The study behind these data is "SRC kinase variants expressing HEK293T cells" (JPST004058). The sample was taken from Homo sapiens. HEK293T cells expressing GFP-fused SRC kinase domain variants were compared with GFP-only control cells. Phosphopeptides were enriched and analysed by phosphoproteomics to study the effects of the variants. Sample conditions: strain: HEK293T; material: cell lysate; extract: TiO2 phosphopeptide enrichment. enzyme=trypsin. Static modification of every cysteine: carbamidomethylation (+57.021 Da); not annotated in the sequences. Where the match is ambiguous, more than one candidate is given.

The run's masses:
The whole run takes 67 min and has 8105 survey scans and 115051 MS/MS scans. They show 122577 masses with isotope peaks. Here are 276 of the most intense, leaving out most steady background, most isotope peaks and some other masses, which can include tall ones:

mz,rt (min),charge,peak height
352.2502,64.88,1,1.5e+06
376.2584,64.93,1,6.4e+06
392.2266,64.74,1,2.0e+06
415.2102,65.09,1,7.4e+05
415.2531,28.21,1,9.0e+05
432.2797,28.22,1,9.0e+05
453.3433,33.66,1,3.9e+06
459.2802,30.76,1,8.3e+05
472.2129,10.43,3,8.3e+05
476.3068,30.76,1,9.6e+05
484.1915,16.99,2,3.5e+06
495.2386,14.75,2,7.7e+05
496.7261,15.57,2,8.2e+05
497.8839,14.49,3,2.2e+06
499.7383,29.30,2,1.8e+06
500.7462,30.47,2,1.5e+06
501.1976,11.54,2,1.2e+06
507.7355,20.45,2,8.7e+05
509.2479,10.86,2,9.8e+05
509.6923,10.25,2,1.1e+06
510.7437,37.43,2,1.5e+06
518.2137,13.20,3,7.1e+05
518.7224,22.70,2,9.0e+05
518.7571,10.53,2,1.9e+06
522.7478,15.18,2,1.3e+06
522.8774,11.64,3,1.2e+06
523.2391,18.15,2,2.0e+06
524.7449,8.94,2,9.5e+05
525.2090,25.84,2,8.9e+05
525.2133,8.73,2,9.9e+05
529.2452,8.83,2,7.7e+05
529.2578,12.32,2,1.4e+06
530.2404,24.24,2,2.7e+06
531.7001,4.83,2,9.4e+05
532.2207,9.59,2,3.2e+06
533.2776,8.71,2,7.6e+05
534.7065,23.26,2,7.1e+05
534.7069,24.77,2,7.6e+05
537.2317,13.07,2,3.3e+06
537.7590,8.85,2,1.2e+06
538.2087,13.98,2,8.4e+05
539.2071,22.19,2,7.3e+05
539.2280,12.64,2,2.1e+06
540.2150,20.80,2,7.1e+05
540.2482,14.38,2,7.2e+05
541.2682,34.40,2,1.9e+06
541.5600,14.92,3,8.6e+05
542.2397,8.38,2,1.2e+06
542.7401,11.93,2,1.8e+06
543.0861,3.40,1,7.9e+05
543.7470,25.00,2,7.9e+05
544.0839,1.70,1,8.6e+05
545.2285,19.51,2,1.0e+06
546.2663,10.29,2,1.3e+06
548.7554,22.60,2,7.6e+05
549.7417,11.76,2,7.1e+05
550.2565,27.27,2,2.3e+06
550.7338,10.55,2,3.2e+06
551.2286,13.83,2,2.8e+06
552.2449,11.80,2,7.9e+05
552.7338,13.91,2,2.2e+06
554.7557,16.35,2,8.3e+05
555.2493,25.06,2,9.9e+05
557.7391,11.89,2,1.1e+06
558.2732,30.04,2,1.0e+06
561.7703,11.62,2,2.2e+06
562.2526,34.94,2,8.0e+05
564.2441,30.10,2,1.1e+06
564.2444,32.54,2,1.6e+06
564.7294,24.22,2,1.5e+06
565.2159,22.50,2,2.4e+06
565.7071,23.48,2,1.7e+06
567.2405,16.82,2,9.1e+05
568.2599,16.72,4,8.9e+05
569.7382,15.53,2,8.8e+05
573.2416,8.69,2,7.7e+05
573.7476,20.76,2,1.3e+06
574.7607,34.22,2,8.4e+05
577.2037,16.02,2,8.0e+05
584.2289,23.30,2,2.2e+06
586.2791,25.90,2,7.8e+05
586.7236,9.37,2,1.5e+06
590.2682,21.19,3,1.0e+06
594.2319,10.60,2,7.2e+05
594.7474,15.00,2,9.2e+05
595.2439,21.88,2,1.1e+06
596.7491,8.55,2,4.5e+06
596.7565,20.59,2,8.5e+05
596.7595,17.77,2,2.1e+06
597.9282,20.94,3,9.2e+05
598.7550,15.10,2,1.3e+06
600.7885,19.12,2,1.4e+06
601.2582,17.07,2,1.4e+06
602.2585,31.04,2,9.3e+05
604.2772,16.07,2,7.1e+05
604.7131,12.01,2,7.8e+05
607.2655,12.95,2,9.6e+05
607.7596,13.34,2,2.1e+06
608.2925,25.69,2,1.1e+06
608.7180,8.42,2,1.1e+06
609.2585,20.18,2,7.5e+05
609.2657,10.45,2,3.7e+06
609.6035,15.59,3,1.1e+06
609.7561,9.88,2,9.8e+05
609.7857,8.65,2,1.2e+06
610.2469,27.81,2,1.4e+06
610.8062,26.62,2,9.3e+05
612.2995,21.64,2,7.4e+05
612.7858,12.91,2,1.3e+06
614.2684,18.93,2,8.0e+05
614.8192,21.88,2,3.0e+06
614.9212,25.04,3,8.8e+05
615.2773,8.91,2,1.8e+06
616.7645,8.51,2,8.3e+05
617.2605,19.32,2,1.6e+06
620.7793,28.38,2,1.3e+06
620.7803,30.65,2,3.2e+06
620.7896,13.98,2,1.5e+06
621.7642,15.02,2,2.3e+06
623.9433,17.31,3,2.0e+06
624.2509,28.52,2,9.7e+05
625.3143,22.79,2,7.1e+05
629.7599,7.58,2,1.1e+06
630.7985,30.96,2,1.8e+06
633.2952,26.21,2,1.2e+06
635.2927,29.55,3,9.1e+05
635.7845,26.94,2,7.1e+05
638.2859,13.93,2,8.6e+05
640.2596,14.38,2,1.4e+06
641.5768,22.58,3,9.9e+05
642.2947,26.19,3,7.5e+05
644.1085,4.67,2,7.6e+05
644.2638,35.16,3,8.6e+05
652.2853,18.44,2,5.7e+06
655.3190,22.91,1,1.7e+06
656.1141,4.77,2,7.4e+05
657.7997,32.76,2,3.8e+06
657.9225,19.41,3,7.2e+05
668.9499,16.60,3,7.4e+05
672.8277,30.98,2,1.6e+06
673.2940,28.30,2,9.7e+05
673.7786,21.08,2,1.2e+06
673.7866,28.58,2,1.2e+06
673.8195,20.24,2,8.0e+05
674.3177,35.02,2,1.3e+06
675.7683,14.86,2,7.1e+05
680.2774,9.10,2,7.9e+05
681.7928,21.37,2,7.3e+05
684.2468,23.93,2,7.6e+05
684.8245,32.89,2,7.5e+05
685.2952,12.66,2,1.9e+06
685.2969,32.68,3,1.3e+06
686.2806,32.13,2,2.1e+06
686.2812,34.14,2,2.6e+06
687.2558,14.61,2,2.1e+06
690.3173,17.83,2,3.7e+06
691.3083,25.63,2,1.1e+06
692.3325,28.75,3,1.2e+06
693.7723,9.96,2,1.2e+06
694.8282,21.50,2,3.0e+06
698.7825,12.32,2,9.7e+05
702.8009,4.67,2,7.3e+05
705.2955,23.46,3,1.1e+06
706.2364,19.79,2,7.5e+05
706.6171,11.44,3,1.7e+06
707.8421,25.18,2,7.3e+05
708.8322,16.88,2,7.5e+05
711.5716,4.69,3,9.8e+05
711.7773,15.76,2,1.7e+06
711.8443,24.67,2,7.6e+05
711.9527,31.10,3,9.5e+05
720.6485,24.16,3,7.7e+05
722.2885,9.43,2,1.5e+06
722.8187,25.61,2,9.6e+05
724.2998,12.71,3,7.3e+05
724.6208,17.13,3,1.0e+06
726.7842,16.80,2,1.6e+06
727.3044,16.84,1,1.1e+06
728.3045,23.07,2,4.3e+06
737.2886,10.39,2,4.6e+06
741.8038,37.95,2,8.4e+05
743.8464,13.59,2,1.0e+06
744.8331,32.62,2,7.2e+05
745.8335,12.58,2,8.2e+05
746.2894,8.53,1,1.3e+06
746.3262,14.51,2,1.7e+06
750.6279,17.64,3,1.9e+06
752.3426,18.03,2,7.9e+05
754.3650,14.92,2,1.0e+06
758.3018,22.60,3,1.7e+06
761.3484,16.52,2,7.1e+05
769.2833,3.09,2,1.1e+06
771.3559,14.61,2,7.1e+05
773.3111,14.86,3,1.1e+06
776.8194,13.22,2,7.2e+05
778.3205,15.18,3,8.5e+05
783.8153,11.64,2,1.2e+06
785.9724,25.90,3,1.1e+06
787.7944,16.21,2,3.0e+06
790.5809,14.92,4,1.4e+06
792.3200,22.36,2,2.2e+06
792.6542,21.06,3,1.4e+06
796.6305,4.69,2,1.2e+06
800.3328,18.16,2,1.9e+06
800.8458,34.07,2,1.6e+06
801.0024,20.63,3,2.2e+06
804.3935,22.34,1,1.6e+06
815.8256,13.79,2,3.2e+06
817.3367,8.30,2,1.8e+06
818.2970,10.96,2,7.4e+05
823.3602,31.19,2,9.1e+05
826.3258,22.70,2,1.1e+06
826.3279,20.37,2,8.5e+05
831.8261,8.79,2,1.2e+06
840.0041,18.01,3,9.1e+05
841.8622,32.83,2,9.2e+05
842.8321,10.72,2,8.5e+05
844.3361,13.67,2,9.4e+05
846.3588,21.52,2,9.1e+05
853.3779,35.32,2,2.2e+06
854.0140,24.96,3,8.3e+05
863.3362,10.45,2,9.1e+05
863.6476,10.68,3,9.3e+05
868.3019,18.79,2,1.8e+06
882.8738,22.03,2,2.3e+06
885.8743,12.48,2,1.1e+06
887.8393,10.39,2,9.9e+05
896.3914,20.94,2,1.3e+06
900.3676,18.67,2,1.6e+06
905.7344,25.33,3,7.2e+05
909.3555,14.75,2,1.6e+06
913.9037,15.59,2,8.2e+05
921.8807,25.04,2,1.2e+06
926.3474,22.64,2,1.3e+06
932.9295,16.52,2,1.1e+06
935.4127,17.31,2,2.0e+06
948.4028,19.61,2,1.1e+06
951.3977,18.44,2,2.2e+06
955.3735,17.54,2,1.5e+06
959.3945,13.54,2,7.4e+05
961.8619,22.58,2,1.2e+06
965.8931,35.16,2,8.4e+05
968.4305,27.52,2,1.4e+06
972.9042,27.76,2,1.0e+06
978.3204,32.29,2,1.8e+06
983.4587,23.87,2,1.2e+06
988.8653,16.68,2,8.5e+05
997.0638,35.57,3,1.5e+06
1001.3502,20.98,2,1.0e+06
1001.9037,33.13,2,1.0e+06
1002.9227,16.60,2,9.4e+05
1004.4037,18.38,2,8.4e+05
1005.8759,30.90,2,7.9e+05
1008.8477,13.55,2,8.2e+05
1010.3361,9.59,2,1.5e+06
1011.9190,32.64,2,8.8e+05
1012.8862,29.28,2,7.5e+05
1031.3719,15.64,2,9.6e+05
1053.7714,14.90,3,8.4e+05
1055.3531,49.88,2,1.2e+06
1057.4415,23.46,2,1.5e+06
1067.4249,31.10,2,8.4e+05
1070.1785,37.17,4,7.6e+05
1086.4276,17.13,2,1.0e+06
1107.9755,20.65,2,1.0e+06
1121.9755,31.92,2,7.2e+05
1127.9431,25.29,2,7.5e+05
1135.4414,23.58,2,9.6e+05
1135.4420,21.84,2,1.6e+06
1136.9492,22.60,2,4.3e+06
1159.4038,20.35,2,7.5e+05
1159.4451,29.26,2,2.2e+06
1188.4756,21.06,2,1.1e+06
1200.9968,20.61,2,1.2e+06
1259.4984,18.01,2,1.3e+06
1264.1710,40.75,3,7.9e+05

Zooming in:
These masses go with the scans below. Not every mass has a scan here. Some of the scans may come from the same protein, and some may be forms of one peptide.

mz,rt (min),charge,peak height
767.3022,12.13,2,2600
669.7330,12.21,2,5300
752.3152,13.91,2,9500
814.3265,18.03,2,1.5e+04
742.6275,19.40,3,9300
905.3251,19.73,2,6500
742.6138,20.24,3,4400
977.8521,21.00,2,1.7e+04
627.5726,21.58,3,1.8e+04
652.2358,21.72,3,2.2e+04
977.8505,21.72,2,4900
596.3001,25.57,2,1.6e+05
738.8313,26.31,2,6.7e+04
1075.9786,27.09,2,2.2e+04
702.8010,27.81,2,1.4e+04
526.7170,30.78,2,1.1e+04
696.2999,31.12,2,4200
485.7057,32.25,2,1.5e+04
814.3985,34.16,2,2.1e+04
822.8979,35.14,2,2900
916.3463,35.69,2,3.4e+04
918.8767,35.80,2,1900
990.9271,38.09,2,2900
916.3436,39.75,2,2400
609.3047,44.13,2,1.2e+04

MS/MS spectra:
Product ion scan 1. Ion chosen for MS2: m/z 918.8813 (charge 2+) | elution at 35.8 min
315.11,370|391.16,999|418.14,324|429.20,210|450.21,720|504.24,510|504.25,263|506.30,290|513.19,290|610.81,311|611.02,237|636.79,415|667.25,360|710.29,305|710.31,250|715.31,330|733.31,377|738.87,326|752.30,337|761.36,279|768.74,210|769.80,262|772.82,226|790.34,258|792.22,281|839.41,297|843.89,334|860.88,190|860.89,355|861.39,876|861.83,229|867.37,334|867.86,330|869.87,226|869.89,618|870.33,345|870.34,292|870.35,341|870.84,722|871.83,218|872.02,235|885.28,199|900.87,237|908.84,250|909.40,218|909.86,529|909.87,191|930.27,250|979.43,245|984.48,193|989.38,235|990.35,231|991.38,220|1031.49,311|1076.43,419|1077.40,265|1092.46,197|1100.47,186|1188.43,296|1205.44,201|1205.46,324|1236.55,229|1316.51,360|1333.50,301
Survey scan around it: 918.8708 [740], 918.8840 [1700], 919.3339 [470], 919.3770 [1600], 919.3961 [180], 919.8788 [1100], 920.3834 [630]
Rank 1: GFDALQESSLDS[+79.9663]GMSGR, tentative, 50%; else GFDALQESS[+79.9663]LDSGMSGR, doubtful, 20%; else GFDALQESSLDSGMS[+79.9663]GR, doubtful, 10%; else GFDALQES[+79.9663]SLDSGMSGR, doubtful, 10%
The doubt is over which residue is modified.
From: E1A-binding protein p400 (EP400, Q96L91)
Annotated peaks, taking the likeliest candidate: b4 at 391.16 | y4 at 450.21 | b5 at 504.25 | y12++ at 667.25 | b7 at 761.36 | prec-H3PO4++ at 869.89 | prec-H2O++ at 909.87 | y9 at 989.38 | y10 at 1076.43 | y11-NH3 at 1188.43 | y11 at 1205.46 | y12-NH3 at 1316.51 | y12 at 1333.50

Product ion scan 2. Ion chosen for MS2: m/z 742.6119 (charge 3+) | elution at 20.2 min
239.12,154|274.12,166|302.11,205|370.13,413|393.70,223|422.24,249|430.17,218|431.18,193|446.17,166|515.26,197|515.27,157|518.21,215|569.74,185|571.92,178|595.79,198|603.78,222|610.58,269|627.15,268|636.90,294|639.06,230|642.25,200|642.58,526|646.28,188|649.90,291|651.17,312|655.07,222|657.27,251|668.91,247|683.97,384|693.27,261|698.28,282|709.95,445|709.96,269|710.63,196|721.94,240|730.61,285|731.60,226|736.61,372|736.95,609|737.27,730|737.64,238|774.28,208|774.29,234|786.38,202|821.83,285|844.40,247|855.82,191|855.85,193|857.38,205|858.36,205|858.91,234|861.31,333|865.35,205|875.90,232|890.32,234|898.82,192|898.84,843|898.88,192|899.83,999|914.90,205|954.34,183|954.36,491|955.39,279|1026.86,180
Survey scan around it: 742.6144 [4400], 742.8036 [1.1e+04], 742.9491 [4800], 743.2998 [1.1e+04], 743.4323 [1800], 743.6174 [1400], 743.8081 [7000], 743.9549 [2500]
Rank 1: DWQSY[+79.9663]Y[+79.9663]YHHPQDRDR, doubtful, 20%; else DWQSYY[+79.9663]Y[+79.9663]HHPQDRDR, doubtful, 15%; else DWQSY[+79.9663]YY[+79.9663]HHPQDRDR, doubtful, 15%
The doubt is over which residue is modified.
From: Heterogeneous nuclear ribonucleoprotein U-like protein 2 (HNRNPUL2, Q1KMD3), if the peptide is right
Annotated peaks, taking the likeliest candidate: a2 at 274.12 | b2 at 302.11 | y6++ at 393.70 | b3 at 430.17 | y9-NH3++ at 603.78 | prec-H3PO4+++ at 709.95 | prec-H2O+++ at 736.61 | y6 at 786.38 | y12-NH3++ at 890.32 | y12++ at 898.84 | y13-NH3++ at 954.34

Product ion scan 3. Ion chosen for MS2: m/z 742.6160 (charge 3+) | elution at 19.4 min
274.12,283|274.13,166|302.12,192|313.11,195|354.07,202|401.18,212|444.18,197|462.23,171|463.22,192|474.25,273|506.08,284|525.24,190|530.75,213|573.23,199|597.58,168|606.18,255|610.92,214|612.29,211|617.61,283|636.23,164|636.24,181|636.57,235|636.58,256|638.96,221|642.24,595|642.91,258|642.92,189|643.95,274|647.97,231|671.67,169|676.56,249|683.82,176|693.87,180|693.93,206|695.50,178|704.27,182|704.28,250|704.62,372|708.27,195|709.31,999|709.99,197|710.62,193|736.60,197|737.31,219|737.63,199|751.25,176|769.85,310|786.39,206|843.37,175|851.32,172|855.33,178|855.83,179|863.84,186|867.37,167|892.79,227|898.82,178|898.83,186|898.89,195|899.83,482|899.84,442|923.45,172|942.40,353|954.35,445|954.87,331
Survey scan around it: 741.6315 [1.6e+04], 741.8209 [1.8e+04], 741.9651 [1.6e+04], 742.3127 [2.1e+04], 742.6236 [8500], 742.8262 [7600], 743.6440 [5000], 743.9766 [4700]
Rank 1: DWQSY[+79.9663]Y[+79.9663]YHHPQDRDR, tentative, 40%; else DWQS[+79.9663]Y[+79.9663]YYHHPQDRDR, doubtful, 25%; else DWQS[+79.9663]YY[+79.9663]YHHPQDRDR, doubtful, 20%
The doubt is over which residue is modified.
From: Heterogeneous nuclear ribonucleoprotein U-like protein 2 (HNRNPUL2, Q1KMD3)
Annotated peaks, taking the likeliest candidate: a2 at 274.12 | y7++ at 462.23 | y8++ at 530.75 | y9++ at 612.29 | y13+++ at 642.24 | y14+++ at 704.27 | prec-H2O+++ at 736.60 | y6 at 786.39 | y12++ at 898.83 | y7 at 923.45 | y13-NH3++ at 954.35

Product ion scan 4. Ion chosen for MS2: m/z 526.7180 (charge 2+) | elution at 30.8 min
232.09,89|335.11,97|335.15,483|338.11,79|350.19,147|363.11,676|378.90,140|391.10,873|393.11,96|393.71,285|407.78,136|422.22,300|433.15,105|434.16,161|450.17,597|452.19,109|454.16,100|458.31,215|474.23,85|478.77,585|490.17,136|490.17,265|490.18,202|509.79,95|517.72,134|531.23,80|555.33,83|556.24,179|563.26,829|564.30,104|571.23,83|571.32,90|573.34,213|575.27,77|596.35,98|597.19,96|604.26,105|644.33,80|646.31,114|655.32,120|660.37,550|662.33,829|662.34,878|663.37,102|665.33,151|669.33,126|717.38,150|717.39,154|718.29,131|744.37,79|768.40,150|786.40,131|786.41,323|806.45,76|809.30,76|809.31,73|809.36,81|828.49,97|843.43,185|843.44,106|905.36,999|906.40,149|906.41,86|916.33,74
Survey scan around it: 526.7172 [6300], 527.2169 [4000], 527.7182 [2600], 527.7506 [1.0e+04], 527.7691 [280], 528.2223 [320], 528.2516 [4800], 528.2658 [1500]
Rank 1: FY[+79.9663]VIDCR, confident, 99%
From: M-phase inducer phosphatase 3 (CDC25C, P30307)
Annotated peaks: y2 at 335.15 | a2 at 363.11 | b2 at 391.10 | y3-NH3 at 433.15 | y3 at 450.17 | b3 at 490.17 | y4 at 563.26 | y5 at 662.33 | b5 at 718.29 | y6 at 905.36

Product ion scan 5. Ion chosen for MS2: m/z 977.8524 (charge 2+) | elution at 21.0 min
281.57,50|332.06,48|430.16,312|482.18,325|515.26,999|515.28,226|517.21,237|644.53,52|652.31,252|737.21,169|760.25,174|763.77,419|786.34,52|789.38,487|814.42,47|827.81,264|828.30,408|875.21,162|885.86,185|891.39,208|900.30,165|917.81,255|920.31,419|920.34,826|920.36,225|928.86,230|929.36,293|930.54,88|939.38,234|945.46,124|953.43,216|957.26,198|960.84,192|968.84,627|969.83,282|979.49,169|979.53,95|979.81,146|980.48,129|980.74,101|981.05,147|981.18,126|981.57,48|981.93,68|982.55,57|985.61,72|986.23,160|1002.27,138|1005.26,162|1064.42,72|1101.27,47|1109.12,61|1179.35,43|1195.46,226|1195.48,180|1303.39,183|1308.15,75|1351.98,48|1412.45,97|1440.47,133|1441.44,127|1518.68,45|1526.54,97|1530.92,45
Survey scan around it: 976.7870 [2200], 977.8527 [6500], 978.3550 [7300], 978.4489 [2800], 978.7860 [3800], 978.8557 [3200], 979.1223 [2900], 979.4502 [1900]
Rank 1: DWQSY[+79.9663]Y[+79.9663]YHHPQDR, leaning, 65%; else DWQSY[+79.9663]YY[+79.9663]HHPQDR, doubtful, 35%
The doubt is over which residue is modified.
From: Heterogeneous nuclear ribonucleoprotein U-like protein 2 (HNRNPUL2, Q1KMD3)
Annotated peaks, taking the likeliest candidate: y4 at 515.26 | b4 at 517.21 | y5 at 652.31 | b5 at 760.25 | y6 at 789.38 | y12++ at 920.34 | prec-H3PO4++ at 928.86 | prec-H3PO4++ 13C at 929.36 | prec-H2O++ at 968.84 | b6-NH3 at 986.23 | y8 at 1195.48 | b8 at 1303.39 | b9 at 1440.47

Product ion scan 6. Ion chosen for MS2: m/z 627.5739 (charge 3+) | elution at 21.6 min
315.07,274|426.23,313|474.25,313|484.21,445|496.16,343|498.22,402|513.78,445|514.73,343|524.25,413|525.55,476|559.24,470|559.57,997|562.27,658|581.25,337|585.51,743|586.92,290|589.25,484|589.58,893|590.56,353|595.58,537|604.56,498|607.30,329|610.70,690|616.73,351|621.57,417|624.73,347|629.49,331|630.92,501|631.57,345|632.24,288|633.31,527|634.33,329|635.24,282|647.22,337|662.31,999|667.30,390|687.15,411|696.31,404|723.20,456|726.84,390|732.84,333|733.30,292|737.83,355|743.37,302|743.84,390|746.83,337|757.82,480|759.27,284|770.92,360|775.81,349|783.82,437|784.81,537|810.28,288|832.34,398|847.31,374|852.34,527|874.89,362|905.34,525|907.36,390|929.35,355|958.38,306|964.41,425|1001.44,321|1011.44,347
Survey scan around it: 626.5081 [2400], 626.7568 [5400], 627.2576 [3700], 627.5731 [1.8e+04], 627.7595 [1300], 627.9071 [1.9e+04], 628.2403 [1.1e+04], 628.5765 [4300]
Rank 1: AY[+79.9663]Y[+79.9663]EFREEAYHSR, confident, 99%
From: Heterogeneous nuclear ribonucleoprotein U-like protein 2 (HNRNPUL2, Q1KMD3)
Annotated peaks: b2 at 315.07 | y8++ at 524.25 | y4 at 562.27 | prec-H2O+++ at 621.57 | y5 at 633.31 | y10++ at 662.31 | b4 at 687.15 | y11++ at 783.82 | b11++ at 810.28 | y12++ at 905.34

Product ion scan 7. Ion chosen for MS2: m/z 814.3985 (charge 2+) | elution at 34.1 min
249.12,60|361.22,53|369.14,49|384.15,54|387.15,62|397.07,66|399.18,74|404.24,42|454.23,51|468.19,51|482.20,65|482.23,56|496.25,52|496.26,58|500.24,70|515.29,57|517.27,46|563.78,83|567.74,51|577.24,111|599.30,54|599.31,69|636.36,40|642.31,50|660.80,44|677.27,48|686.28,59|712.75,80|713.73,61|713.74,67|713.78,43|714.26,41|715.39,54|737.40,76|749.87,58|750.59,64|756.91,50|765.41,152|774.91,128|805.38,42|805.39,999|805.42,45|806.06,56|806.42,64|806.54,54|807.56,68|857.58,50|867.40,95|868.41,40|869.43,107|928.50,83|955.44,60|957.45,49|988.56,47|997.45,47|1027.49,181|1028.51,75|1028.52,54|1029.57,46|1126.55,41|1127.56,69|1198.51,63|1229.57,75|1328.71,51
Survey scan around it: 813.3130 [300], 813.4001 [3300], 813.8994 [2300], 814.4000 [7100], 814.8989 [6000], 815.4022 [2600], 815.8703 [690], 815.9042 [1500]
Rank 1: ERLDQIY[+79.9663]LVNER, fairly confident, 90%
From: E1A-binding protein p400 (EP400, Q96L91)
Annotated peaks: b4-H2O at 496.25 | y4 at 517.27 | b5 at 642.31 | b6-H2O at 737.40 | y11++ at 749.87 | prec-H3PO4++ at 765.41 | prec-H2O++ at 805.39 | y9 at 1229.57

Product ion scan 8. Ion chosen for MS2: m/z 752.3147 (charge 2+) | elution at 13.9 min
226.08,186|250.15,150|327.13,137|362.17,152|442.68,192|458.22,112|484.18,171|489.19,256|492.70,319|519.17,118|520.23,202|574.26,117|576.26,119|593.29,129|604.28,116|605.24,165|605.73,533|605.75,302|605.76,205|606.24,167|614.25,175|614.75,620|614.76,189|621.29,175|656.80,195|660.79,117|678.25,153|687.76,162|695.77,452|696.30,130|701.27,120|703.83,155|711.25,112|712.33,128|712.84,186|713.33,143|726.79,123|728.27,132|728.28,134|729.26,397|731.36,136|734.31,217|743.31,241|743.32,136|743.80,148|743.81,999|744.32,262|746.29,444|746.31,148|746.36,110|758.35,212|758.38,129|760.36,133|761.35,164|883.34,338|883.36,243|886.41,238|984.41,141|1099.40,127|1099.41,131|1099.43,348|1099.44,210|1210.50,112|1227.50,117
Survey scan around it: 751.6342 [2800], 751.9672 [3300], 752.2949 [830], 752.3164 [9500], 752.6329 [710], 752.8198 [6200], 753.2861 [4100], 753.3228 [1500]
Rank 1: LYQDTHQEY[+79.9663]AR, confident, 99%
From: Little elongation complex subunit 1 (ICE1, Q9Y2F5)
Annotated peaks: y7-NH3++ at 484.18 | y3 at 489.19 | y7++ at 492.70 | b4 at 520.23 | y9-H2O++ at 605.24 | y9-NH3++ at 605.73 | y9++ at 614.25 | y9++ 13C at 614.76 | b5 at 621.29 | y10++ at 695.77 | y5-H2O at 728.28 | y5-NH3 at 729.26 | prec-H2O++ at 743.31 | prec-NH3++ at 743.81 | y5 at 746.29 | b6 at 758.35 | y6 at 883.34 | b7 at 886.41 | y7 at 984.41 | y8 at 1099.41 | y9 at 1227.50

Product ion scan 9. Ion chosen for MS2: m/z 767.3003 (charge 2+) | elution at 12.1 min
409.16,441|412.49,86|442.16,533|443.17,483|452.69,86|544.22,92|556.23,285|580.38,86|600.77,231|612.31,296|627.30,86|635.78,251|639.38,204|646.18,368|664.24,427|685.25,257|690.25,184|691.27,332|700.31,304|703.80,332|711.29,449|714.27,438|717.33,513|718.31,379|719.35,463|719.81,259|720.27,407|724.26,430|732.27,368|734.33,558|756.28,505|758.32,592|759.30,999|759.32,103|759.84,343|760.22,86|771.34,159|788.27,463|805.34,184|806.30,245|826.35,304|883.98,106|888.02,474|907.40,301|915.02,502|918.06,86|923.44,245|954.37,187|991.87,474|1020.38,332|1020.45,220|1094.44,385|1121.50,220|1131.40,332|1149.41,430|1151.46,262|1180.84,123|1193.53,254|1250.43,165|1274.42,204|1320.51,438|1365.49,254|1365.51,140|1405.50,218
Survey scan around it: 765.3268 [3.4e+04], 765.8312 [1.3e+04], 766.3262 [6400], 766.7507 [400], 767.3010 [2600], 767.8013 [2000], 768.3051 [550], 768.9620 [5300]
Rank 1: APSEESQDY[+79.9663]YHK, leaning, 65%; else APSEESQDYY[+79.9663]HK, doubtful, 25%
The doubt is over which residue is modified.
From: E1A-binding protein p400 (EP400, Q96L91)
Annotated peaks, taking the likeliest candidate: b11-H2O++ at 685.25 | y4 at 690.25 | b7-H2O at 711.29 | prec-H3PO4++ at 718.31 | y5-NH3 at 788.27 | y7 at 1020.38 | y8-H2O at 1131.40 | y8 at 1149.41 | b10 at 1250.43 | y10 at 1365.49

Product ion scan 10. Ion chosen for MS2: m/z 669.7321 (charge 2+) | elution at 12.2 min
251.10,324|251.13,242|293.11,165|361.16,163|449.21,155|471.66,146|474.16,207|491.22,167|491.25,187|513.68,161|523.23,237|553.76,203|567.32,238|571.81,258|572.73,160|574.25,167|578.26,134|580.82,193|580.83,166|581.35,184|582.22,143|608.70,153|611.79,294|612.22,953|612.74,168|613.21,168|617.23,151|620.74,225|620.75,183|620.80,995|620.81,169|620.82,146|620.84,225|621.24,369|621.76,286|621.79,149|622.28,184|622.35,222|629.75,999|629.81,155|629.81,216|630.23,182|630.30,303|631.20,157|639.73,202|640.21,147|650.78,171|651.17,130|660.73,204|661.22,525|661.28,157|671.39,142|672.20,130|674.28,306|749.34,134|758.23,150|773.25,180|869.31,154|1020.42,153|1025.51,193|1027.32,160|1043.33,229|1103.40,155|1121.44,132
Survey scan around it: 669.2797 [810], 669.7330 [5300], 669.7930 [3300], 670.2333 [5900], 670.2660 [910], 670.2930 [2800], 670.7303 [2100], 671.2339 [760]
Rank 1: DYEY[+79.9663]NRY[+79.9663]R, leaning, 65%; else DY[+79.9663]EYNRY[+79.9663]R, doubtful, 20%
The doubt is over which residue is modified.
From: Heterogeneous nuclear ribonucleoprotein U-like protein 2 (HNRNPUL2, Q1KMD3)
Annotated peaks, taking the likeliest candidate: a2 at 251.10 | y3 at 574.25 | y7++ at 612.22 | prec-H3PO4++ at 620.75 | b4 at 651.17 | prec-H2O++ at 660.73 | prec-NH3++ at 661.22 | y6-NH3 at 1043.33

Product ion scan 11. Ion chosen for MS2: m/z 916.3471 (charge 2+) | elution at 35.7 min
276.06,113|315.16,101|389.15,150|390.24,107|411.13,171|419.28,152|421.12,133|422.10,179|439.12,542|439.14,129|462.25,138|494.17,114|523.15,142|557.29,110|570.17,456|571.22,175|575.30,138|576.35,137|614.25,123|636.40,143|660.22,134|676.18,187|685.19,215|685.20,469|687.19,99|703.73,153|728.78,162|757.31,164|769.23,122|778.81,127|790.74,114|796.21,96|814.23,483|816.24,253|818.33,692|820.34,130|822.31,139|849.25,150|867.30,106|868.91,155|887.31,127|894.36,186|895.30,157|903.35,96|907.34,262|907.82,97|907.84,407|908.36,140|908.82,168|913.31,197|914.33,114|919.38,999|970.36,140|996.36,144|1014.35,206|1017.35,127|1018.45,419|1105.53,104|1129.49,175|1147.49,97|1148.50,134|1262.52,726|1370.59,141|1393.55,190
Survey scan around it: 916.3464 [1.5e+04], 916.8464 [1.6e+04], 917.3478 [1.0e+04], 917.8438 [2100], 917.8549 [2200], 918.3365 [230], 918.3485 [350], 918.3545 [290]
Rank 1: CDYMDEVTY[+79.9663]GELEK, confident, 99%
From: Heterogeneous nuclear ribonucleoprotein U-like protein 2 (HNRNPUL2, Q1KMD3)
Annotated peaks: b2 at 276.06 | a3 at 411.13 | b3-H2O at 421.12 | b3 at 439.12 | y5-H2O at 557.29 | b4 at 570.17 | y5 at 575.30 | b5 at 685.20 | y12++ at 778.81 | b6-H2O at 796.21 | b6 at 814.23 | y6 at 818.33 | b7-H2O at 895.30 | prec-H2O++ at 907.34 | prec-NH3++ at 907.82 | prec-H2O++ 13C at 907.84 | b7 at 913.31 | y7 at 919.38 | b8 at 1014.35 | y8 at 1018.45 | y9-H2O at 1129.49 | y9 at 1147.49 | y9 13C at 1148.50 | y10 at 1262.52 | y11 at 1393.55

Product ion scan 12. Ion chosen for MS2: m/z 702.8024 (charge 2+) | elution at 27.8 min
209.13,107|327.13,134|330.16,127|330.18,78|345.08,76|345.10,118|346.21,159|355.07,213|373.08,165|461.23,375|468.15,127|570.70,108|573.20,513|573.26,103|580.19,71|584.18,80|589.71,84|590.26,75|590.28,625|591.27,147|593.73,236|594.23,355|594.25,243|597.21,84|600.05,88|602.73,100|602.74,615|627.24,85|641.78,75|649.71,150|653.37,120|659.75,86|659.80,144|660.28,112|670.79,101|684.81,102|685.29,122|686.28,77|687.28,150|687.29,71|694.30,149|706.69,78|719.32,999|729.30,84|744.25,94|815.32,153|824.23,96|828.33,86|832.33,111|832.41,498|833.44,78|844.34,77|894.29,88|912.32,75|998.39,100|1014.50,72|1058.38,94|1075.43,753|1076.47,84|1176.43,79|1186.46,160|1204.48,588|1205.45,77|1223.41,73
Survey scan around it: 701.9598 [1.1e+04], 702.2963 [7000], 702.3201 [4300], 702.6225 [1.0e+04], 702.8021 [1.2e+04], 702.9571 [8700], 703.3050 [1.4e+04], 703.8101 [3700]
Rank 1: SIEY[+79.9663]LEEDAQK, confident, 99%
From: E1A-binding protein p400 (EP400, Q96L91)
Annotated peaks: y3 at 346.21 | y4 at 461.23 | b4 at 573.20 | y5 at 590.28 | y9-H2O++ at 593.73 | y9-NH3++ at 594.23 | y9++ at 602.74 | b5 at 686.28 | y6 at 719.32 | b6 at 815.32 | y7 at 832.41 | y8 at 1075.43 | y9-H2O at 1186.46 | y9 at 1204.48

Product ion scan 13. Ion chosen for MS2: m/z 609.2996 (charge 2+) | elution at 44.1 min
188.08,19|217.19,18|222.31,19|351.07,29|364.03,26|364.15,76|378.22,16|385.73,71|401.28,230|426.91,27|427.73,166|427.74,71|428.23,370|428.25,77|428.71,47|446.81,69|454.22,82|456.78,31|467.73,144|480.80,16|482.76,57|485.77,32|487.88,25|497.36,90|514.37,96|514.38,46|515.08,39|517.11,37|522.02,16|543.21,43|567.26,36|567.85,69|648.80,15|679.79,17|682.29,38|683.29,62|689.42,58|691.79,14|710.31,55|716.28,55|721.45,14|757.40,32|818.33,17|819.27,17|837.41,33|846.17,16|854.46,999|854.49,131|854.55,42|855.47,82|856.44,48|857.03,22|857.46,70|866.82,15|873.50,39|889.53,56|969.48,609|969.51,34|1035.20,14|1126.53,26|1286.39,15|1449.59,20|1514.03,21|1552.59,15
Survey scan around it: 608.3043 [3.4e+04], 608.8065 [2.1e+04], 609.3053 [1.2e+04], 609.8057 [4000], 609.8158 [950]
Rank 1: TFDPY[+79.9663]IIIR, confident, 99%
From: KRR1 small subunit processome component homolog (KRR1, Q13601)
Annotated peaks: b3 at 364.15 | y3 at 401.28 | y6++ at 427.73 | y4 at 514.37 | PY[+79.9663]II internal at 567.26 | y5 at 757.40 | y6-NH3 at 837.41 | y6 at 854.46 | y7 at 969.48

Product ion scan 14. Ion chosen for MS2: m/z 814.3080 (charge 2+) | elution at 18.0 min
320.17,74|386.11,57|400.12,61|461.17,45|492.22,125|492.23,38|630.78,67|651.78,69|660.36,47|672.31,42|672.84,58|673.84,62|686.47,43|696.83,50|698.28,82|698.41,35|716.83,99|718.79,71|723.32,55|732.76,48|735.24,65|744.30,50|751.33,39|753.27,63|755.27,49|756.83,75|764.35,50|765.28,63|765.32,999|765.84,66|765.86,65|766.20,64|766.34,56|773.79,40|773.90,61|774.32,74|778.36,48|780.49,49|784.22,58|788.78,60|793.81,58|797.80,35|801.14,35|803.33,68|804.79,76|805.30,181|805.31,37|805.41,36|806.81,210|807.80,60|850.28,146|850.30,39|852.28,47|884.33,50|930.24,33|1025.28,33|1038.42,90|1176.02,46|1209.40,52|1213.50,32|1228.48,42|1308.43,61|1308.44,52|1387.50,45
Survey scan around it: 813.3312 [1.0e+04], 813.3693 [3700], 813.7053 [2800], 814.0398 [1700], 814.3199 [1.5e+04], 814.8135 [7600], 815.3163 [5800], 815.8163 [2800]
Rank 1: YRGDY[+79.9663]DRFY[+79.9663]GR, fairly confident, 90%
From: Heterogeneous nuclear ribonucleoprotein U-like protein 2 (HNRNPUL2, Q1KMD3)
Annotated peaks: b2 at 320.17 | b4 at 492.22 | prec-H3PO4++ at 765.32 | prec-H2O++ at 805.30 | b6 at 850.28 | y9 at 1308.44

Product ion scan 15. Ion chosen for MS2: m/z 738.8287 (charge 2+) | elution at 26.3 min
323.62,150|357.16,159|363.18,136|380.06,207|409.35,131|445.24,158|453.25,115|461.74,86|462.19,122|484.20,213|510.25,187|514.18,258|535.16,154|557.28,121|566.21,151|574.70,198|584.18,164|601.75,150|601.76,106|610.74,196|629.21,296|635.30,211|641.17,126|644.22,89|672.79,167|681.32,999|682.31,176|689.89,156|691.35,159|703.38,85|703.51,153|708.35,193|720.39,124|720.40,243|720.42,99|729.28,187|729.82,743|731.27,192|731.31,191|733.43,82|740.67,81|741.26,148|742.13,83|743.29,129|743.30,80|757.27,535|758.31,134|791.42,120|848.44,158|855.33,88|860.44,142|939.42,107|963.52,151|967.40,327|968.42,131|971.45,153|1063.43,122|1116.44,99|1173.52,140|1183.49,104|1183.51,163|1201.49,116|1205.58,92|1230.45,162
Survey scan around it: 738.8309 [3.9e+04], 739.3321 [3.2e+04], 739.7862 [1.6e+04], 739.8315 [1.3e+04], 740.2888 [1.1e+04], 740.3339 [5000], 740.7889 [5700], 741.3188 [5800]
Rank 1: DRY[+79.9663]GGQPLFSEK, confident, 99%
From: Heterogeneous nuclear ribonucleoprotein U-like protein 2 (HNRNPUL2, Q1KMD3)
Annotated peaks: PLFS internal at 445.24 | y8++ at 453.25 | b8++ at 484.20 | y4 at 510.25 | RY[+79.9663]GG internal at 514.18 | b5 at 629.21 | y11-NH3++ at 672.79 | y11++ at 681.32 | y6 at 720.40 | a6 at 729.28 | prec-H2O++ at 729.82 | b6 at 757.27 | y7 at 848.44 | b8 at 967.40 | b10-H2O at 1183.49 | b10 at 1201.49

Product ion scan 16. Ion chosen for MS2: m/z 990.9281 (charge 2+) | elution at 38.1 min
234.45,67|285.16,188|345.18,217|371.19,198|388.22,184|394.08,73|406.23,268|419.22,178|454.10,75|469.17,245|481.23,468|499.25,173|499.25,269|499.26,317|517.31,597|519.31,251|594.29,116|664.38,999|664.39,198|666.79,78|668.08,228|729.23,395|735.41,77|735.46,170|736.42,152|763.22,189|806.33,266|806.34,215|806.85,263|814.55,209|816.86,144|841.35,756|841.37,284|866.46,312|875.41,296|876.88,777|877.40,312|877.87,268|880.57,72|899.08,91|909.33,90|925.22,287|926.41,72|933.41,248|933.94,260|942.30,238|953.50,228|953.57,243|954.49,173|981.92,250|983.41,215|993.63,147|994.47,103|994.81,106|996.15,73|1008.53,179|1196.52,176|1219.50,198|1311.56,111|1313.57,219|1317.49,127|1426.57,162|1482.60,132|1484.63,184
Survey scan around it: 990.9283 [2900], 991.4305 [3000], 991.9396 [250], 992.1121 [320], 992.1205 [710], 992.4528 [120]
Rank 1: EVAAQGNDY[+79.9663]SMAFLTQR, confident, 99%
From: E1A-binding protein p400 (EP400, Q96L91)
Annotated peaks: b4 at 371.19 | b5-H2O at 481.23 | b5 at 499.25 | y4 at 517.31 | y5 at 664.38 | y6 at 735.41 | y14++ at 841.35 | y7 at 866.46 | y15++ at 876.88 | y16++ at 926.41 | y8 at 953.50 | prec-H2O++ at 981.92 | y9 at 1196.52 | y10 at 1311.56 | b12 at 1317.49 | y12 at 1482.60

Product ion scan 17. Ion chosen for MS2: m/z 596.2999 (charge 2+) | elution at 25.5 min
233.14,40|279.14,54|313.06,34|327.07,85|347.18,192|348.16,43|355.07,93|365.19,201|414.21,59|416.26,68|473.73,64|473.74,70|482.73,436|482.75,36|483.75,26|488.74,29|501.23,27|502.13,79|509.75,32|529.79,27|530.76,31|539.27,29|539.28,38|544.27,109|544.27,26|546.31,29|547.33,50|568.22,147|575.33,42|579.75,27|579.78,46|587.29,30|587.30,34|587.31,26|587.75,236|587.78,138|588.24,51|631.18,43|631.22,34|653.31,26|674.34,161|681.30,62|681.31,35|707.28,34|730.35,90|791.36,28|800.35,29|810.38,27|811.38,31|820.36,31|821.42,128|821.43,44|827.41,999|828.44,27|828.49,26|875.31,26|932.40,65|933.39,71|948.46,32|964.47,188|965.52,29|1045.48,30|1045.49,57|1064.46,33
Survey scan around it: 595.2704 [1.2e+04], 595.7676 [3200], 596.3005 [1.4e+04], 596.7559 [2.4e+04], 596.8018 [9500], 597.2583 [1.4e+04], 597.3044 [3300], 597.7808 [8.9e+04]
Rank 1: NIHPIY[+79.9663]NIK, confident, 99%
From: KRR1 small subunit processome component homolog (KRR1, Q13601)
Annotated peaks: b3-H2O at 347.18 | b3-NH3 at 348.16 | b3 at 365.19 | y6++ at 414.21 | y7++ at 482.73 | y8-NH3++ at 530.76 | y8++ at 539.28 | a5 at 547.33 | PIY[+79.9663]N internal at 568.22 | b5 at 575.33 | prec-H2O++ at 587.29 | prec-NH3++ at 587.78 | PIY[+79.9663]NI internal at 681.30 | y5 at 730.35 | b6-H2O at 800.35 | y6-NH3 at 810.38 | y6 at 827.41 | b7 at 932.40 | y7 at 964.47 | b8 at 1045.48

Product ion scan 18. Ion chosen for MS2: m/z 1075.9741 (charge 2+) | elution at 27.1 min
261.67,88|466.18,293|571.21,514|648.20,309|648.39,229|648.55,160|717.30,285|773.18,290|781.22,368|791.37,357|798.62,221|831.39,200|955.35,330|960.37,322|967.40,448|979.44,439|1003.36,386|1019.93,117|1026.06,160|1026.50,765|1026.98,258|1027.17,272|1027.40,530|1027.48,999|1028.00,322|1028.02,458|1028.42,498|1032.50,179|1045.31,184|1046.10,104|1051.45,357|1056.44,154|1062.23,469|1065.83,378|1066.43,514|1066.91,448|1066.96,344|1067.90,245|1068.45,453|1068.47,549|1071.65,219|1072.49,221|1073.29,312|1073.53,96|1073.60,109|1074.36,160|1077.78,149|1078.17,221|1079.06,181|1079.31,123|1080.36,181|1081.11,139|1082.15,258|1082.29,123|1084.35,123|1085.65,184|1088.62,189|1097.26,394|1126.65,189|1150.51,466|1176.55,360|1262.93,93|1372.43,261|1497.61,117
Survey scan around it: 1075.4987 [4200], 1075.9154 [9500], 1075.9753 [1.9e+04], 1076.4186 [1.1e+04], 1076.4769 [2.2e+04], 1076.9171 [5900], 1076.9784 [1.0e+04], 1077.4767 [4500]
Rank 1: unidentified

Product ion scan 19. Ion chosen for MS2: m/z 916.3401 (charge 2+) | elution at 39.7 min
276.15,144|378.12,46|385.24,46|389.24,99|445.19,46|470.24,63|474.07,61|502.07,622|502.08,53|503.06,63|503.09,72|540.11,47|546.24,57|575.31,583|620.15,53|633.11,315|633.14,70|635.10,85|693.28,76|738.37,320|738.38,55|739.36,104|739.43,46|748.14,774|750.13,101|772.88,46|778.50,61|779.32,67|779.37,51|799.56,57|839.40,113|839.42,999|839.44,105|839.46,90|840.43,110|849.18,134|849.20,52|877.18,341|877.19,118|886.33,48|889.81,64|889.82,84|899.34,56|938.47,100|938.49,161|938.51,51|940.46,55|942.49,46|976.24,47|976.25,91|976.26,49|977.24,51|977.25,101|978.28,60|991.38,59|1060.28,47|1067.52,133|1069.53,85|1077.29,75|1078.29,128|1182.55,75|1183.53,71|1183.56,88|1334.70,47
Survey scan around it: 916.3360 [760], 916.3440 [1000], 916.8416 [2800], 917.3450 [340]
Rank 1: CDY[+79.9663]MDEVTYGELEK, confident, 99%
From: Heterogeneous nuclear ribonucleoprotein U-like protein 2 (HNRNPUL2, Q1KMD3)
Annotated peaks: y3 at 389.24 | DEVT internal at 445.19 | y5 at 575.31 | y6 at 738.37 | y7 at 839.42 | y8 at 938.49 | y9 at 1067.52 | y10 at 1182.55 | y10 13C at 1183.56

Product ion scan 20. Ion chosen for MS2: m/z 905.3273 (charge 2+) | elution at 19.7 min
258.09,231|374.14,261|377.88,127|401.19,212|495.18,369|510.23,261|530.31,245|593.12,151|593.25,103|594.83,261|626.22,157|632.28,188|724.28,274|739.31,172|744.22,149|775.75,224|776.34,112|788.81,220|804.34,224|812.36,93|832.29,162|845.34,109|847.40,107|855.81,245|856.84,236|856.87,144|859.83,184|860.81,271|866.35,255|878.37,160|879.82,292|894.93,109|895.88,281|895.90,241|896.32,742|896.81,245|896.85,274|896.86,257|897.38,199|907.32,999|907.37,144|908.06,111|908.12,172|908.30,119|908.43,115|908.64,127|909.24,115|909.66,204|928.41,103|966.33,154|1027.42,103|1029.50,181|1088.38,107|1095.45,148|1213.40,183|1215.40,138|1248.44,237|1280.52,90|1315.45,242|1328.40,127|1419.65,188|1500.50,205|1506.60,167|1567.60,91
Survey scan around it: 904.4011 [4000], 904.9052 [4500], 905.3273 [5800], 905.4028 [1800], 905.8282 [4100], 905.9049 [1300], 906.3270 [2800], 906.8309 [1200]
Rank 1: S[+79.9663]HSGIDCSYVECCR, doubtful, 30%; else SHSGIDCSY[+79.9663]VECCR, doubtful, 15%; else SHS[+79.9663]GIDCSYVECCR, doubtful, 10%
The doubt is over which residue is modified.
From: Protein YAE1 homolog (YAE1, Q9NRH1), if the peptide is right
Annotated peaks, taking the likeliest candidate: y3 at 495.18 | prec-H2O++ at 896.32 | prec-NH3++ at 896.81 | y9 at 1248.44 | b11 at 1315.45

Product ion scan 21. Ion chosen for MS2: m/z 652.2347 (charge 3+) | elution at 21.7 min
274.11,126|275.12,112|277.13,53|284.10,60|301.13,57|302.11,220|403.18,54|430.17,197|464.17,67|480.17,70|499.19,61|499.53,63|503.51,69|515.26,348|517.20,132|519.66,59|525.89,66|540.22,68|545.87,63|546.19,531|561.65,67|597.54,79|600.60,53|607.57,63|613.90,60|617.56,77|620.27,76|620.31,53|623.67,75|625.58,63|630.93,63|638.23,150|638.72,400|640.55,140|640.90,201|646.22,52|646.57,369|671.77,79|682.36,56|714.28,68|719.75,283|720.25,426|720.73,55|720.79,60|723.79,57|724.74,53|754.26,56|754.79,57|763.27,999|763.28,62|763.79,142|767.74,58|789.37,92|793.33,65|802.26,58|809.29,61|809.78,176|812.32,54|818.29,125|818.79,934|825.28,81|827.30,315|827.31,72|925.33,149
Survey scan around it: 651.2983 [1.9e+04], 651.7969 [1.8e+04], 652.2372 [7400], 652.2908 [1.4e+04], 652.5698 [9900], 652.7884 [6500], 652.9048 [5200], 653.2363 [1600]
Rank 1: DWQSYY[+79.9663]Y[+79.9663]HHPQDR, fairly confident, 90%; else DWQSY[+79.9663]Y[+79.9663]YHHPQDR, doubtful, 5%
The doubt is over which residue is modified.
From: Heterogeneous nuclear ribonucleoprotein U-like protein 2 (HNRNPUL2, Q1KMD3)
Annotated peaks, taking the likeliest candidate: b2-H2O at 284.10 | b2 at 302.11 | b3 at 430.17 | b4-H2O at 499.19 | y4 at 515.26 | b4 at 517.20 | y8++ at 638.23 | prec-H2O+++ at 646.22 | prec-NH3+++ at 646.57 | y9++ at 719.75 | y9++ 13C at 720.25 | b9++ at 720.73 | y10-H2O++ at 754.26 | y10++ at 763.27 | y6 at 789.37 | y11-H2O++ at 818.29 | y11-NH3++ at 818.79 | y11++ at 827.30

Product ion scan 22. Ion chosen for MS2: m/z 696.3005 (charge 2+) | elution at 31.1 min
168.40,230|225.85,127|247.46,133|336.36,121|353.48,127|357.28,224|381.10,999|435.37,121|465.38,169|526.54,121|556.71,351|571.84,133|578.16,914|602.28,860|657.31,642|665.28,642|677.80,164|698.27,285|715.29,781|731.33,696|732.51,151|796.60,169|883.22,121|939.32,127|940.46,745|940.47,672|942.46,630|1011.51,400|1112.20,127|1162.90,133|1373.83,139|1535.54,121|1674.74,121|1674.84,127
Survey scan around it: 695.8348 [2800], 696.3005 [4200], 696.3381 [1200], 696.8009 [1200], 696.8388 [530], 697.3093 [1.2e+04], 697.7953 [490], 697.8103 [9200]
Rank 1: HY[+79.9663]APLQAY[+79.9663]LR, fairly confident, 90%
From: E1A-binding protein p400 (EP400, Q96L91)
Annotated peaks: b2 at 381.10 | y4 at 602.28 | y7 at 940.47 | y8 at 1011.51

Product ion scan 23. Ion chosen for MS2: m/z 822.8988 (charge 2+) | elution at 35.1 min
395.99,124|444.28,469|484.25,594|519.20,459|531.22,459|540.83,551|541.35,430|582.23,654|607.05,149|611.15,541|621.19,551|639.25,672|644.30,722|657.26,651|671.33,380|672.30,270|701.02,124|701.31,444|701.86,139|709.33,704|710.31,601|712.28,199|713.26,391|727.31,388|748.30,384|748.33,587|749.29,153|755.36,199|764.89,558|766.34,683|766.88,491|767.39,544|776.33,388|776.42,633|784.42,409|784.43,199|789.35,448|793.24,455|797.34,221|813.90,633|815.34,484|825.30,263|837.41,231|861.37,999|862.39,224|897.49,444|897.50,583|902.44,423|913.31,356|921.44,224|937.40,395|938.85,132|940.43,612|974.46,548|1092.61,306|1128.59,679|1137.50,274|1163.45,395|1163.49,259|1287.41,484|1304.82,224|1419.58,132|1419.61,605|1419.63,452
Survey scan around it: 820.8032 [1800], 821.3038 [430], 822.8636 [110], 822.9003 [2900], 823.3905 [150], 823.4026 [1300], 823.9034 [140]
Rank 1: IINTDNLLTEY[+79.9663]QK, fairly confident, 85%
From: Little elongation complex subunit 1 (ICE1, Q9Y2F5)
Annotated peaks: b6 at 671.33 | y11-NH3++ at 701.31 | y12++ at 766.34 | b7-NH3 at 767.39 | b7 at 784.42 | prec-H2O++ at 813.90 | y6 at 861.37 | b8 at 897.50 | y7 at 974.46

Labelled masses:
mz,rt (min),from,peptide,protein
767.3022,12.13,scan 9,APSEESQDY[+79.9663]YHK (site uncertain),EP400
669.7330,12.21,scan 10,DYEY[+79.9663]NRY[+79.9663]R (site uncertain),HNRNPUL2
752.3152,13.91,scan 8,LYQDTHQEY[+79.9663]AR,ICE1
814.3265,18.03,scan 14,YRGDY[+79.9663]DRFY[+79.9663]GR,HNRNPUL2
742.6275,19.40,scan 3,DWQSY[+79.9663]Y[+79.9663]YHHPQDRDR (site uncertain),HNRNPUL2
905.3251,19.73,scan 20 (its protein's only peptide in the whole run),S[+79.9663]HSGIDCSYVECCR (only a guess),"YAE1, if the peptide is right (rests on one peptide)"
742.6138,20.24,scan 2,DWQSY[+79.9663]Y[+79.9663]YHHPQDRDR (only a guess),"HNRNPUL2, if the peptide is right"
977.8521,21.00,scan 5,DWQSY[+79.9663]Y[+79.9663]YHHPQDR (site uncertain),HNRNPUL2
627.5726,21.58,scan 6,AY[+79.9663]Y[+79.9663]EFREEAYHSR,HNRNPUL2
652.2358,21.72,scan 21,DWQSYY[+79.9663]Y[+79.9663]HHPQDR (site uncertain),HNRNPUL2
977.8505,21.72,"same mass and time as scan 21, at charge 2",DWQSYY[+79.9663]Y[+79.9663]HHPQDR (site uncertain),HNRNPUL2
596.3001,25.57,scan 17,NIHPIY[+79.9663]NIK,KRR1
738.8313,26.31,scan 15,DRY[+79.9663]GGQPLFSEK,HNRNPUL2
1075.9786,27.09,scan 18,no label,-
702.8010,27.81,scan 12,SIEY[+79.9663]LEEDAQK,EP400
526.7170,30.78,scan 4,FY[+79.9663]VIDCR,CDC25C
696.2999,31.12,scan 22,HY[+79.9663]APLQAY[+79.9663]LR,EP400
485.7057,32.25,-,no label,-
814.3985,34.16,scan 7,ERLDQIY[+79.9663]LVNER,EP400
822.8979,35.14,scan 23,IINTDNLLTEY[+79.9663]QK,ICE1
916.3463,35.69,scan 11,CDYMDEVTY[+79.9663]GELEK,HNRNPUL2
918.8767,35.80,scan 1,GFDALQESSLDS[+79.9663]GMSGR (site uncertain),EP400
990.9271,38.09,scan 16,EVAAQGNDY[+79.9663]SMAFLTQR,EP400
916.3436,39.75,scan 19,CDY[+79.9663]MDEVTYGELEK,HNRNPUL2
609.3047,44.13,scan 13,TFDPY[+79.9663]IIIR,KRR1

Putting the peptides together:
- Scans 1, 7, 9, 12, 16 and 22: 6 peptides of E1A-binding protein p400 (EP400, Q96L91). These scans cover residues 410-419, 920-936, 1280-1291, 1748-1759, 2042-2058 and 2109-2119 of its 3159 residues.
- Scans 3, 5, 6, 10, 11, 14, 15, 19 and 21: 7 peptides of Heterogeneous nuclear ribonucleoprotein U-like protein 2 (HNRNPUL2, Q1KMD3). These scans cover residues 213-225, 262-273, 602-615, 694-712 and 721-735 of its 747 residues. Scan 2 may belong here too.
- Scans 8 and 23: 2 peptides of Little elongation complex subunit 1 (ICE1, Q9Y2F5). These scans cover residues 44-56 and 108-118 of its 2266 residues.
- Scans 13 and 17: 2 peptides of KRR1 small subunit processome component homolog (KRR1, Q13601). These scans cover residues 107-115 and 212-220 of its 381 residues.